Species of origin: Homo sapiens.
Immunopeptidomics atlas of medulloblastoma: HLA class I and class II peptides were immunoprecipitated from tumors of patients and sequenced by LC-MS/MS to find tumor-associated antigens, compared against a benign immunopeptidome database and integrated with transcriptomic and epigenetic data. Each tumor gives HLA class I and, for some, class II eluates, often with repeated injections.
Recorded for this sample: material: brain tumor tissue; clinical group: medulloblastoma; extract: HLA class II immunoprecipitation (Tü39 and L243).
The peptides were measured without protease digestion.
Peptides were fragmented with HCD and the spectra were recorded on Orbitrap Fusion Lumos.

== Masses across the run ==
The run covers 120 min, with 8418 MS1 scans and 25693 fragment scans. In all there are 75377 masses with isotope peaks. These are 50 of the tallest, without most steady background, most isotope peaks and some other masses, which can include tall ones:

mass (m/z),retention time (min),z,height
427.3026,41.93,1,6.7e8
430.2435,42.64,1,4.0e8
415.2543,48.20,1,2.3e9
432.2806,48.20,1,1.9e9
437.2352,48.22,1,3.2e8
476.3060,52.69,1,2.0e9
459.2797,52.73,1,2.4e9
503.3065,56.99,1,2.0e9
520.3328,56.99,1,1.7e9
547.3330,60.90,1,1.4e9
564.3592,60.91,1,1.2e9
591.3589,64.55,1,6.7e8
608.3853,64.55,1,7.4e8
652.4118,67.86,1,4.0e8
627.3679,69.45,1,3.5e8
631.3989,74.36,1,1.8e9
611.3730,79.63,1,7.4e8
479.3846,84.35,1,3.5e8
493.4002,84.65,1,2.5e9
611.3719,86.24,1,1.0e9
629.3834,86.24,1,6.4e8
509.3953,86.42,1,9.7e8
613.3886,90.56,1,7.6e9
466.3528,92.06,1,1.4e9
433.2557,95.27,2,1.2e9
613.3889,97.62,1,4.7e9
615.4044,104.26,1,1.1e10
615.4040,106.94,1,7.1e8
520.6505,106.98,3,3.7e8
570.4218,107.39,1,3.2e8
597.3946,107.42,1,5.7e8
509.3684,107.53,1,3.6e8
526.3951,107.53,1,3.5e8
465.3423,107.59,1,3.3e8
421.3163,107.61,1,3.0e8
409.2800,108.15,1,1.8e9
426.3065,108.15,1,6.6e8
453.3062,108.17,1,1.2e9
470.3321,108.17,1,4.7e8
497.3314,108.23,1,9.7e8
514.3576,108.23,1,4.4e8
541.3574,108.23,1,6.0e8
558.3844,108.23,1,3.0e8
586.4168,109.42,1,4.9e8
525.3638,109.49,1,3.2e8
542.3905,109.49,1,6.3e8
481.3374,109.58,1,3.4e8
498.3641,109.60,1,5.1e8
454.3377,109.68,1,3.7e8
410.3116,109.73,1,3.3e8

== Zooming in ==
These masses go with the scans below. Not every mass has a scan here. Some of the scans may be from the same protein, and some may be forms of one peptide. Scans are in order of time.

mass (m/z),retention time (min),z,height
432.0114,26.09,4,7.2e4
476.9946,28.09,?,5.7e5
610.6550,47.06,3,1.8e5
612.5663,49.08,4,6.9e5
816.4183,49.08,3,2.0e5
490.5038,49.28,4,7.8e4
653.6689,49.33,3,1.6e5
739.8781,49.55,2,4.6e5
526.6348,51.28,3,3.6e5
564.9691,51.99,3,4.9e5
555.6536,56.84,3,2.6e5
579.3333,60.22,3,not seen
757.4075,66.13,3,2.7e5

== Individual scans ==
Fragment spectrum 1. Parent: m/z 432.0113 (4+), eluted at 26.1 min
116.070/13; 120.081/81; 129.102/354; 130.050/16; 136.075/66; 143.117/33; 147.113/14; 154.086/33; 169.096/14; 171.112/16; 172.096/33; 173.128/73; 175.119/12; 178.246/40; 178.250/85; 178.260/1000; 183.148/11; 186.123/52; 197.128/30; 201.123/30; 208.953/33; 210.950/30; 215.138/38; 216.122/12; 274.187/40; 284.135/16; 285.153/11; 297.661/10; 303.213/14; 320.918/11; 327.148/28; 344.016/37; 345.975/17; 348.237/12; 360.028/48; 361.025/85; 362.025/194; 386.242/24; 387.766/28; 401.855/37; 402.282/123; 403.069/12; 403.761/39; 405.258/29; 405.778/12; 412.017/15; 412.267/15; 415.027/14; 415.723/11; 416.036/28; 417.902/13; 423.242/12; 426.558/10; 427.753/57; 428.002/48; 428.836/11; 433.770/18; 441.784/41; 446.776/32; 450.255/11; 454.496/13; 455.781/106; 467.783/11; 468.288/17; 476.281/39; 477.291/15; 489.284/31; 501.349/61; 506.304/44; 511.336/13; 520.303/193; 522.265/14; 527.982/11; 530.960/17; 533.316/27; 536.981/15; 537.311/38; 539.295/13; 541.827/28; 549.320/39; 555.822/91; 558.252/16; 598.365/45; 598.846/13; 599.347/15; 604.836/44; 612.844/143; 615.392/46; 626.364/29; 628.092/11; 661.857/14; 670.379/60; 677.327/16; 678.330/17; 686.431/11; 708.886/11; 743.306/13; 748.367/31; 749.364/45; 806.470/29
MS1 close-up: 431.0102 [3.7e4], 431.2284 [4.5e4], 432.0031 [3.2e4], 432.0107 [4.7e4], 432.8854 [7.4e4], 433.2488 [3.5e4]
Assignments:
129.102,y1-H2O
143.117,a2
147.113,y1
171.112,b2
285.153,int(ANV)
303.213,y2
348.237,b6 2+
402.282,y3
405.258,b7 2+
427.753,parent-NH3 4+
428.002,parent-NH3 4+ iso1
446.776,b8-H2O 2+
450.255,y8-NH3 2+
455.781,b8 2+
501.349,y4
520.303,b9 2+
555.822,b10 2+
598.365,y5-NH3
612.844,b11 2+
615.392,y5
686.431,y6
Top hit: AVRRVLNTEANVVRK [99%]
Source protein: Sulfhydryl oxidase 1 (QSOX1, O00391)

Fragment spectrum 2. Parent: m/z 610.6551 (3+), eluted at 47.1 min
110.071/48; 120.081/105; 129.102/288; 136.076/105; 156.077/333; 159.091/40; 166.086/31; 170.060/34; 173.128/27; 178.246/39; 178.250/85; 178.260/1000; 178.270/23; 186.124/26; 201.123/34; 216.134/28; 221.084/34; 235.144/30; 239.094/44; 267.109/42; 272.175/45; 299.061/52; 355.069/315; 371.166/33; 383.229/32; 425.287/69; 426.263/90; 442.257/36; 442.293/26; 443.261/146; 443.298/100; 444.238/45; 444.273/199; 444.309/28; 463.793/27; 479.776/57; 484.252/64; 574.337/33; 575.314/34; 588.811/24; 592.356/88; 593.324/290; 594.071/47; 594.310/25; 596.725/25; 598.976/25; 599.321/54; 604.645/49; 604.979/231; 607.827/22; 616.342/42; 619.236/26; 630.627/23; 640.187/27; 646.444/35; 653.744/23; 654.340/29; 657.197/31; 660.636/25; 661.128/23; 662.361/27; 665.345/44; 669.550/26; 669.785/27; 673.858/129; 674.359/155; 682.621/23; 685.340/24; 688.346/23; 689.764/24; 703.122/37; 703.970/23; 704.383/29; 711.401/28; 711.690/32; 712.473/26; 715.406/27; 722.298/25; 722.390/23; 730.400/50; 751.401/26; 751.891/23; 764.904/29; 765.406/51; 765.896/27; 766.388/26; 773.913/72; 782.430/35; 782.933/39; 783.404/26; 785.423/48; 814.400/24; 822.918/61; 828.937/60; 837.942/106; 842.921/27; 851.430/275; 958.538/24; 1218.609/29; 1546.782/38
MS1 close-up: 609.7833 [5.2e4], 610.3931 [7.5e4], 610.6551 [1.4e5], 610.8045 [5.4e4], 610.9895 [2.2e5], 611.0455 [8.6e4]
Assignments:
110.071,imm. H
136.076,imm. Y
156.077,y1
186.124,b2
267.109,y2-NH3
371.166,y3
484.252,y4
604.645,parent-H2O 3+
604.979,parent-NH3 3+
607.827,b12-NH3 2+
616.342,b12 2+
665.345,b13-NH3 2+
673.858,b13 2+
674.359,b13 2+ iso1
730.400,b14 2+
764.904,b15-H2O 2+
765.406,b15-NH3 2+
773.913,b15 2+
783.404,y7
814.400,y15-NH3 2+
822.918,y15 2+
828.937,b16-H2O 2+
837.942,b16 2+
842.921,y16-NH3 2+
851.430,y16 2+
Top hit: KGGSYLGREVALDLSQH [99%]
Source protein: Sulfhydryl oxidase 1 (QSOX1, O00391)

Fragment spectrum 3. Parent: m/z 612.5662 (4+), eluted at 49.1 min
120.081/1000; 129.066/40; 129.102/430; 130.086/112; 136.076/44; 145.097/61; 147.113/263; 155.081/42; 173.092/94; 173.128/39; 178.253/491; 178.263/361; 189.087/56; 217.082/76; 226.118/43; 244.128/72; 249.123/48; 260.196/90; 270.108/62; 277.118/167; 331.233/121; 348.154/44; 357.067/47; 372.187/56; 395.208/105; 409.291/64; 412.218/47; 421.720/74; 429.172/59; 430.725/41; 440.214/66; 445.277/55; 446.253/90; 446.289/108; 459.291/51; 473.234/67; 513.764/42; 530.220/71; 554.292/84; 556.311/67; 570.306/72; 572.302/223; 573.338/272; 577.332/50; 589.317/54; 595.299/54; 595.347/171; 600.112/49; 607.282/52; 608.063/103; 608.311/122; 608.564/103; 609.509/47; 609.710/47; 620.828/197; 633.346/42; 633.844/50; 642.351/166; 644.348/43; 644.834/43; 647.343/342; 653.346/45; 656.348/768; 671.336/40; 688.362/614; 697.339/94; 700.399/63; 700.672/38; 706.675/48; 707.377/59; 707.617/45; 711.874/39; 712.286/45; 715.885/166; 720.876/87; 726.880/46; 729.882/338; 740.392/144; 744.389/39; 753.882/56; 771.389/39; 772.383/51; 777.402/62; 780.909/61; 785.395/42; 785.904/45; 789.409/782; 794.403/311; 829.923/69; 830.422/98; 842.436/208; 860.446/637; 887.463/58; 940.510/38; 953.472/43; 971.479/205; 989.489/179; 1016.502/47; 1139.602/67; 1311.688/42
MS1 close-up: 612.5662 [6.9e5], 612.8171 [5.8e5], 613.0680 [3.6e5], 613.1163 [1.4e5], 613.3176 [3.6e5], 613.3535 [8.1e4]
Assignments:
120.081,imm. F
129.066,b2
129.102,y1-H2O
130.086,y1-NH3
145.097,int(TA-CO)
147.113,y1
155.081,int(GP)
173.092,int(TA)
189.087,int(TD-CO)
217.082,int(TD)
244.128,int(DK)
249.123,int(FE-CO)
260.196,y2
270.108,int(GPD)
277.118,int(FE)
331.233,y3
348.154,int(AFE)
372.187,b4
395.208,y7 2+
421.720,y8-H2O 2+
429.172,int(DNQA)
430.725,y8 2+
459.291,y4
473.234,b5
513.764,b11 2+
554.292,b6-H2O
556.311,y5-NH3
570.306,b12 2+
572.302,b6
573.338,y5
595.299,y11-H2O 2+
608.063,parent-H2O 4+
608.311,parent-NH3 4+
608.564,parent-NH3 4+ iso1
620.828,b13 2+
647.343,b14-H2O 2+
656.348,b14 2+
671.336,y6-NH3
688.362,y6
700.399,b7
720.876,b15-H2O 2+
729.882,b15 2+
740.392,b8-NH3
772.383,y7-NH3
785.395,b16-H2O 2+
785.904,b16-H2O 2+ iso1
789.409,y7
794.403,b16 2+
829.923,b17 2+
830.422,b17 2+ iso1
842.436,y8-H2O
860.446,y8
971.479,y9-H2O
989.489,y9
1139.602,b12
1311.688,b14
Top hit: GADKTVKGPDGLTAFEATDNQAIK [99%]
Source protein: Myotrophin (MTPN, P58546)

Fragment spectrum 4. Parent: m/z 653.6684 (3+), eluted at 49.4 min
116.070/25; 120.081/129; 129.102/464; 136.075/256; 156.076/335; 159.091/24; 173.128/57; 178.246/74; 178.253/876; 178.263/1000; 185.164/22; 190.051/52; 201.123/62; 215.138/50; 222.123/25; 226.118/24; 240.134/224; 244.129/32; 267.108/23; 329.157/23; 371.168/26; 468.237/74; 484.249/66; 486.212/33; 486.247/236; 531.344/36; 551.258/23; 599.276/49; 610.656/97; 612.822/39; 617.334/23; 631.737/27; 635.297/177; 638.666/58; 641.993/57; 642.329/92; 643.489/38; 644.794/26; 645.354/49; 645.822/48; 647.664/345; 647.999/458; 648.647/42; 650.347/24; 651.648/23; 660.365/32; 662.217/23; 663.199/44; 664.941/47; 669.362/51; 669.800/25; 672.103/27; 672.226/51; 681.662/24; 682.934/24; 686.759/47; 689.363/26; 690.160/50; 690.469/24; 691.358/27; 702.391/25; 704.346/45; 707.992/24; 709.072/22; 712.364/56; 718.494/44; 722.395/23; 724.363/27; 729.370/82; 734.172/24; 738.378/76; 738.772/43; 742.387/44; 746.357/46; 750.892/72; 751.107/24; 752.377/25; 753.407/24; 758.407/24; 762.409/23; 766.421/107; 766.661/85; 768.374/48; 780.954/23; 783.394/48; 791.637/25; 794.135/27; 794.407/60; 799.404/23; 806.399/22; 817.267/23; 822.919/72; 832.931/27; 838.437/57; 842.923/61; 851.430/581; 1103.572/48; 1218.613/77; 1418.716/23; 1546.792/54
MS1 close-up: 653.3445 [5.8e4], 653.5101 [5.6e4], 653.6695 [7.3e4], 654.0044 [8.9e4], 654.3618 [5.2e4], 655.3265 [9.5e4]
Against scan 2, this peptide measures about 129.04 Da heavier. Shared peaks include that scan's y1, y3, y4, y7, y15 2+ and y16 2+. Moved by the same mass, divided by the ion's charge: that scan's b13 2+ to 738.378 (b14 2+ here), b15 2+ to 838.437 (b16 2+ here).
Assignments:
136.075,imm. Y
156.076,y1
240.134,b2-H2O
267.108,y2-NH3
371.168,y3
484.249,y4
599.276,y5
610.656,y17 3+
612.822,y11 2+
647.664,parent-H2O 3+
647.999,parent-NH3 3+
669.362,y12 2+
712.364,y6
729.370,b14-H2O 2+
738.378,b14 2+
742.387,y13-NH3 2+
750.892,y13 2+
783.394,y7
794.407,y14 2+
822.919,y15 2+
838.437,b16 2+
842.923,y16-NH3 2+
851.430,y16 2+
Top hit: EKGGSYLGREVALDLSQH [99%]
Source protein: Sulfhydryl oxidase 1 (QSOX1, O00391)

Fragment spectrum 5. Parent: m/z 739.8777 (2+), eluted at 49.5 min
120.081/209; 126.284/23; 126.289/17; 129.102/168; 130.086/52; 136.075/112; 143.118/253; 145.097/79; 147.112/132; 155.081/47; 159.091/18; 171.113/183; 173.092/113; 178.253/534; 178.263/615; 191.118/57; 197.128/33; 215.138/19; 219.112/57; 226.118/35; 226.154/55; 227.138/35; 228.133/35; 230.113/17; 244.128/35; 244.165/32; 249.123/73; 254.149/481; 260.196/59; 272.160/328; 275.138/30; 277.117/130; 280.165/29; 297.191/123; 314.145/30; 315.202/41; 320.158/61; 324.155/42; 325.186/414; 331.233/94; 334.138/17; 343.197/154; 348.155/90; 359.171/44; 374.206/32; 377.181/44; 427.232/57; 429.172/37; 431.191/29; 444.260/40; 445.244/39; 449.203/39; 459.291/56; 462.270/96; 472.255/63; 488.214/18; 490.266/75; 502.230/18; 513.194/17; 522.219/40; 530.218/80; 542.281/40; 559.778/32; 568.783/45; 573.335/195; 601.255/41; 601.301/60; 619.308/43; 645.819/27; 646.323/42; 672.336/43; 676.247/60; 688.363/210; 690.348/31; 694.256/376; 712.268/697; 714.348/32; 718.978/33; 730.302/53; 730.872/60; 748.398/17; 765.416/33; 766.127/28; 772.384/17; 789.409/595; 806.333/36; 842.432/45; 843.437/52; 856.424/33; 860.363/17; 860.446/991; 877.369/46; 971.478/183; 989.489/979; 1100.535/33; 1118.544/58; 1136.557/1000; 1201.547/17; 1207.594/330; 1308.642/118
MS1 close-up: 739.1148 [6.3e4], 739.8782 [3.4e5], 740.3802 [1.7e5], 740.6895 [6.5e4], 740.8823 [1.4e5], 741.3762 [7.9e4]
Against scan 3, this peptide measures about 968.49 Da lighter. Shared peaks include that scan's y2, y3, y4, y5, y6, y7, y8 and y9. Shifted by that mass: scan 3's b12 to 171.113 (b2 here), b14 to 343.197 (b4 here).
Assignments:
120.081,imm. F
129.102,y1-H2O
130.086,y1-NH3
143.118,a2
145.097,int(TA-CO)
147.112,y1
155.081,int(TA-H2O)
171.113,b2
173.092,int(TA)
191.118,int(AF-CO)
197.128,int(LT-H2O)
215.138,int(LT)
219.112,int(AF)
244.165,a3
249.123,int(FE-CO)
254.149,b3-H2O
260.196,y2
272.160,b3
277.117,int(FE)
314.145,int(NQA)
315.202,a4
320.158,int(TAF)
325.186,b4-H2O
331.233,y3
343.197,b4
348.155,int(AFE)
427.232,int(NQAI)
429.172,int(DNQA)
449.203,int(TAFE)
459.291,y4
462.270,a5
472.255,b5-H2O
490.266,b5
559.778,y10-H2O 2+
568.783,y10 2+
573.335,y5
601.301,b6-H2O
619.308,b6
645.819,y12-H2O 2+
646.323,y12-H2O 2+ iso1
672.336,b7-H2O
688.363,y6
690.348,b7
730.872,parent-H2O 2+
772.384,y7-NH3
789.409,y7
842.432,y8-H2O
860.446,y8
971.478,y9-H2O
989.489,y9
1118.544,y10-H2O
1136.557,y10
1201.547,b12-H2O
1207.594,y11
1308.642,y12
Top hit: GLTAFEATDNQAIK [99%]
Source protein: Myotrophin (MTPN, P58546)

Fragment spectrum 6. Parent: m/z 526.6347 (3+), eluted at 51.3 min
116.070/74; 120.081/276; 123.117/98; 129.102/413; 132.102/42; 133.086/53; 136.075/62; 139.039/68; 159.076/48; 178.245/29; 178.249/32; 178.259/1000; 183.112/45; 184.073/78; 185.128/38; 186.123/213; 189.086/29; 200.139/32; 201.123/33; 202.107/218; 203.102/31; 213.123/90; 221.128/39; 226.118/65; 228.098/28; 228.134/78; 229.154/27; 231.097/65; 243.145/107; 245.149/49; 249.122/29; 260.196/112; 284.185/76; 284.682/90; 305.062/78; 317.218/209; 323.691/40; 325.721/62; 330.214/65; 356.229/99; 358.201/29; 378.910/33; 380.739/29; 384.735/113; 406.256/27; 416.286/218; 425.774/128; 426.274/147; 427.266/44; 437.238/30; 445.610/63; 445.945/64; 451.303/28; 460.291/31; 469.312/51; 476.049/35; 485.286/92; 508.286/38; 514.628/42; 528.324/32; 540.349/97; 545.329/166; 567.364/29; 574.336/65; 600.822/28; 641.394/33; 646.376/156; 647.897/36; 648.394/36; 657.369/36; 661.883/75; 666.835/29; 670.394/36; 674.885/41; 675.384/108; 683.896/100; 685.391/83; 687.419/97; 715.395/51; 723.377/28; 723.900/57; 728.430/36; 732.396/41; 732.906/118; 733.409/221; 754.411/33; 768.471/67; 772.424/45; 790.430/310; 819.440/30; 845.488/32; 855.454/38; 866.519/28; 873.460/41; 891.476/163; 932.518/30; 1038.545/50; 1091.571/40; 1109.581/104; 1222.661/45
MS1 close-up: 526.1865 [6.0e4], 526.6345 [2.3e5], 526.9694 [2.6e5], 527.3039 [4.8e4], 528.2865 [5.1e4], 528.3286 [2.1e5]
Assignments:
120.081,imm. F
132.102,y1
200.139,a2
228.134,b2
260.196,y2
317.218,y3
323.691,y6 2+
356.229,b3
358.201,y7-H2O 2+
416.286,y4
427.266,int(NKIA)
437.238,y9-H2O 2+
451.303,b4-H2O
460.291,int(KIAF)
469.312,b4
508.286,b10-H2O 2+
540.349,b5
545.329,y5
646.376,y6
670.394,b6-NH3
687.419,b6
715.395,y7-H2O
723.900,b14 2+
732.906,y14 2+
733.409,y7
772.424,y8-H2O
790.430,y8
845.488,b8
873.460,y9-H2O
891.476,y9
932.518,b9
1038.545,y10
1091.571,y11-H2O
1109.581,y11
1222.661,y12
Top hit: INKIAFTGSTEVGKL [99%]
Source protein: Retinaldehyde dehydrogenase 3 (ALDH1A3, P47895)

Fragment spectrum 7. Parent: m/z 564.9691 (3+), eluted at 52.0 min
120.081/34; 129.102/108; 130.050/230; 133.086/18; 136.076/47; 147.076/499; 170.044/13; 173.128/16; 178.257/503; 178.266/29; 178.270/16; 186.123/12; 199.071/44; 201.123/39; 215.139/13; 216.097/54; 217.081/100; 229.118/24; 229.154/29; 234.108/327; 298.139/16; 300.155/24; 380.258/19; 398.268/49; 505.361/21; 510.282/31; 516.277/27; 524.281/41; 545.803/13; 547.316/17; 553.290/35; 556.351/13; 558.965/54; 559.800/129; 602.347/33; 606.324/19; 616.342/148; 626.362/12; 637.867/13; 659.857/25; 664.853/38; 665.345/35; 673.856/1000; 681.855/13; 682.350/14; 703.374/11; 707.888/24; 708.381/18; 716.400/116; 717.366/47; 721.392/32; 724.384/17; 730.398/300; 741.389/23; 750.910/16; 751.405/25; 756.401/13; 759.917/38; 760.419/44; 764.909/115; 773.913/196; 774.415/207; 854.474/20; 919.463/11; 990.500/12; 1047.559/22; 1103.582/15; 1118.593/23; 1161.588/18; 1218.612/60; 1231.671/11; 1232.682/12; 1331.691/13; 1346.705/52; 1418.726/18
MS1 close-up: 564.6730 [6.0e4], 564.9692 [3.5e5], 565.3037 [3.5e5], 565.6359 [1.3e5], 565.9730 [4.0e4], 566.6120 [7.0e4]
Compared with scan 2, this peptide measures about 137.06 Da lighter. The peaks in common include that scan's b2, b12 2+, b13 2+, b14 2+ and b15 2+. Moved by the same mass: that scan's y3 to 234.108 (y2 here).
Assignments:
130.050,y1-NH3
136.076,imm. Y
147.076,y1
173.128,int(LS-CO)
186.123,b2
201.123,int(LS)
216.097,y2-H2O
217.081,y2-NH3
229.118,int(EV)
234.108,y2
300.155,int(EVA)
524.281,b10 2+
558.965,parent-H2O 3+
559.800,b11 2+
606.324,b6
616.342,b12 2+
664.853,b13-H2O 2+
665.345,b13-NH3 2+
673.856,b13 2+
717.366,y13-NH3 2+
721.392,b14-H2O 2+
730.398,b14 2+
764.909,b15-H2O 2+
773.913,b15 2+
774.415,b15 2+ iso1
1047.559,b10
1118.593,b11
1231.671,b12
1232.682,b12 iso1
1346.705,b13
Top hit: KGGSYLGREVALDLSQ [99%]
Source protein: Sulfhydryl oxidase 1 (QSOX1, O00391)

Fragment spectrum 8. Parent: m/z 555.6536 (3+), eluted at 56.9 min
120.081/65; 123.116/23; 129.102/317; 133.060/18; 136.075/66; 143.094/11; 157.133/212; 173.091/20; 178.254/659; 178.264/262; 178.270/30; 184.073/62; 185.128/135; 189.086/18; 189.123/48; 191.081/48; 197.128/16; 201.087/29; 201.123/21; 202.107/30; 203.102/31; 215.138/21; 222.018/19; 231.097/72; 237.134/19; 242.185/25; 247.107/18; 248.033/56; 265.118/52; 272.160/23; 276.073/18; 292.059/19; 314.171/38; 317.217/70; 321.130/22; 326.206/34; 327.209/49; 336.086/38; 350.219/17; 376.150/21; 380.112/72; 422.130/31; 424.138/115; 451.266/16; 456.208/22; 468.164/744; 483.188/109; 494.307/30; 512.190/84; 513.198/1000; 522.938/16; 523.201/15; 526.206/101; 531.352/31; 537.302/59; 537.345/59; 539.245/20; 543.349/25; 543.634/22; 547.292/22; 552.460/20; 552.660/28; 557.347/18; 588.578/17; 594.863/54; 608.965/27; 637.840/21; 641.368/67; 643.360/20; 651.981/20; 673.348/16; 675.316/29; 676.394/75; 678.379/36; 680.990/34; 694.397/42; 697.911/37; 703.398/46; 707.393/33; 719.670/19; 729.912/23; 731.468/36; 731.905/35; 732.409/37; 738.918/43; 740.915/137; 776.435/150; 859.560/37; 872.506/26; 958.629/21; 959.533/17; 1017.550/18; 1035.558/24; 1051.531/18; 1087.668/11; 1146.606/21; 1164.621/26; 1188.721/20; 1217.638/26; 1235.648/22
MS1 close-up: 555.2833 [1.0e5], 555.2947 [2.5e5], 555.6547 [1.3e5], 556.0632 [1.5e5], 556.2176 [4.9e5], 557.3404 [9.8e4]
Assignments:
136.075,imm. Y
157.133,a2
185.128,b2
189.123,y2
314.171,b3
317.217,y3
451.266,y12 3+
531.352,y5
594.863,y11 2+
676.394,y12 2+
729.912,b13-H2O 2+
731.468,y7
731.905,y13-H2O 2+
732.409,y13-NH3 2+
738.918,b13 2+
740.915,y13 2+
776.435,y14 2+
859.560,y8
958.629,y9
1087.668,y10
1188.721,y11
1217.638,b11-H2O
1235.648,b11
Top hit: LAEYTEVKTVTIKLG [99%]
Source protein: Retinaldehyde dehydrogenase 3 (ALDH1A3, P47895)

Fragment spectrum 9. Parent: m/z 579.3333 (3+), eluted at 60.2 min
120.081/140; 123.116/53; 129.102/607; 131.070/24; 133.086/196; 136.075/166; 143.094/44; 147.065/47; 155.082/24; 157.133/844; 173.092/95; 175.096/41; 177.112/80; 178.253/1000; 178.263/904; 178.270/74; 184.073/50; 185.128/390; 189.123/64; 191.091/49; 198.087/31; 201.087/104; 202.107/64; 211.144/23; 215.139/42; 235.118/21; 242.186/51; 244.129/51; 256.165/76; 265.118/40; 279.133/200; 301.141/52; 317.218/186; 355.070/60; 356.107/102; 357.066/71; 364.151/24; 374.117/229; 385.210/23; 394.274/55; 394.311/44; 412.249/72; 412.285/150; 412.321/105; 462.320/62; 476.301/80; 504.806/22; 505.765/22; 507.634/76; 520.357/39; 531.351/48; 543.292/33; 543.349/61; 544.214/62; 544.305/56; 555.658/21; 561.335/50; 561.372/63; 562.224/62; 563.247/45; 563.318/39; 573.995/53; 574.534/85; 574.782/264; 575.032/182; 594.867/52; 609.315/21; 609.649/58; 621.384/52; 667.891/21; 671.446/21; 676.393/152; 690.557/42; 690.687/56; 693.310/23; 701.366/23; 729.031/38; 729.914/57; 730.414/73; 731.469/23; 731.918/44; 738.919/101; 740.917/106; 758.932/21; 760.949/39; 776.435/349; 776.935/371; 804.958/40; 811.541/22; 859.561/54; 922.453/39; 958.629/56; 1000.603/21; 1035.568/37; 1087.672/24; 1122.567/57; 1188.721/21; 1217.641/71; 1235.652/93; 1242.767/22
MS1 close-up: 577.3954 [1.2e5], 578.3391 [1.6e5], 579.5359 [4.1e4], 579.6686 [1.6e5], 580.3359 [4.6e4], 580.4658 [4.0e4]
Relative to scan 8, the neutral mass is about 71.04 Da heavier. Shared peaks include that scan's y8, y9, y10, y11, y11 2+, y12 2+, y13 2+ and y14 2+. Shifted by that mass: that scan's b2 to 256.165 (b3 here), b3 to 385.210 (b4 here).
Assignments:
136.075,imm. Y
157.133,a2
185.128,b2
189.123,y2
256.165,b3
317.218,y3
364.151,int(AEY)
385.210,b4
531.351,y5
594.867,y11 2+
676.393,y12 2+
731.469,y7
731.918,y13-H2O 2+
740.917,y13 2+
776.435,y14 2+
776.935,y14 2+ iso1
859.561,y8
958.629,y9
1087.672,y10
1188.721,y11
Top hit: ALAEYTEVKTVTIKLG [99%]
Source protein: Retinaldehyde dehydrogenase 3 (ALDH1A3, P47895)

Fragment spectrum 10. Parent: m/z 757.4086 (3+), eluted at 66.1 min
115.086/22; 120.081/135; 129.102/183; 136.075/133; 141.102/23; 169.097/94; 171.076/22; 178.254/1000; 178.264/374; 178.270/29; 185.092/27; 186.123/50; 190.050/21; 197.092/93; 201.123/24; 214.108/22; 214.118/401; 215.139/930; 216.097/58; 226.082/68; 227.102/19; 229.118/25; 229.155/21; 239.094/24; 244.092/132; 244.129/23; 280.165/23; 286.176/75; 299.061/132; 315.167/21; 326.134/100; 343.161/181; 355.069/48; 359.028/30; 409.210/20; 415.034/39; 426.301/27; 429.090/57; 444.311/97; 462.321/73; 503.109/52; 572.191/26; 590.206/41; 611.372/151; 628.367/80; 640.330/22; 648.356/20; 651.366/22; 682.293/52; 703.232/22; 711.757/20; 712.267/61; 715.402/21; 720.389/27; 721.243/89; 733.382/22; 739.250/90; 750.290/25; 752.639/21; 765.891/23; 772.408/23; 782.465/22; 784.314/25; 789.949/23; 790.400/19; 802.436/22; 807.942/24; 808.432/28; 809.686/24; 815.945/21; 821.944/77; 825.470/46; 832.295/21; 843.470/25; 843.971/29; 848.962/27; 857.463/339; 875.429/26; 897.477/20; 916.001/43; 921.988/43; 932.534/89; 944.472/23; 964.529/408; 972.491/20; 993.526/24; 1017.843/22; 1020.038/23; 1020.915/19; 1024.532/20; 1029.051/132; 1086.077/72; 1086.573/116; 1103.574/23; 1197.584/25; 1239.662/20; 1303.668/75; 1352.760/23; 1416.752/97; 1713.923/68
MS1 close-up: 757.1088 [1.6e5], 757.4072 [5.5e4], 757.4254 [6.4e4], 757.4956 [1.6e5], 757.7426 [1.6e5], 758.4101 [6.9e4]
Assignments:
186.123,a2
197.092,b2-NH3
214.118,b2
215.139,y2
286.176,y3
315.167,a3
326.134,b3-NH3
343.161,b3
640.330,b6
815.945,y15 2+
825.470,y8-NH3
916.001,y17 2+
932.534,y18-CH4SO 2+
964.529,y18 2+
1029.051,y19 2+
1086.077,y20 2+
1086.573,y20 2+ iso1
Top hit: VNEPSILEM(ox)SRGVKLTDVAPV [90%]
Source protein: Apolipoprotein L1 (APOL1, O14791)

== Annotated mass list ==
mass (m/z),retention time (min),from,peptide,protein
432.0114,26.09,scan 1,AVRRVLNTEANVVRK,QSOX1
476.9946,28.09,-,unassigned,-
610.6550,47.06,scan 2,KGGSYLGREVALDLSQH,QSOX1
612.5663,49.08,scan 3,GADKTVKGPDGLTAFEATDNQAIK,MTPN
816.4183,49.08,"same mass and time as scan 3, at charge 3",GADKTVKGPDGLTAFEATDNQAIK,MTPN
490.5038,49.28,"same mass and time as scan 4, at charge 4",EKGGSYLGREVALDLSQH,QSOX1
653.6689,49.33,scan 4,EKGGSYLGREVALDLSQH,QSOX1
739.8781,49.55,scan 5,GLTAFEATDNQAIK,MTPN
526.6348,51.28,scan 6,INKIAFTGSTEVGKL,ALDH1A3
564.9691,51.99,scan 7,KGGSYLGREVALDLSQ,QSOX1
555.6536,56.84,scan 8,LAEYTEVKTVTIKLG,ALDH1A3
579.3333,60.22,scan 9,ALAEYTEVKTVTIKLG,ALDH1A3
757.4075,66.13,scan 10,VNEPSILEM(ox)SRGVKLTDVAPV,APOL1

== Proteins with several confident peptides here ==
- Scans 1, 2, 4 and 7: 4 peptides of Sulfhydryl oxidase 1 (QSOX1, O00391). These scans cover residues 193-210 and 214-228 of its 747 residues.
- Scans 3 and 5: 2 peptides of Myotrophin (MTPN, P58546). These scans cover residues 91-114 of its 118 residues.
- Scans 6, 8 and 9: 3 peptides of Retinaldehyde dehydrogenase 3 (ALDH1A3, P47895). These scans cover residues 250-264 and 493-508 of its 512 residues.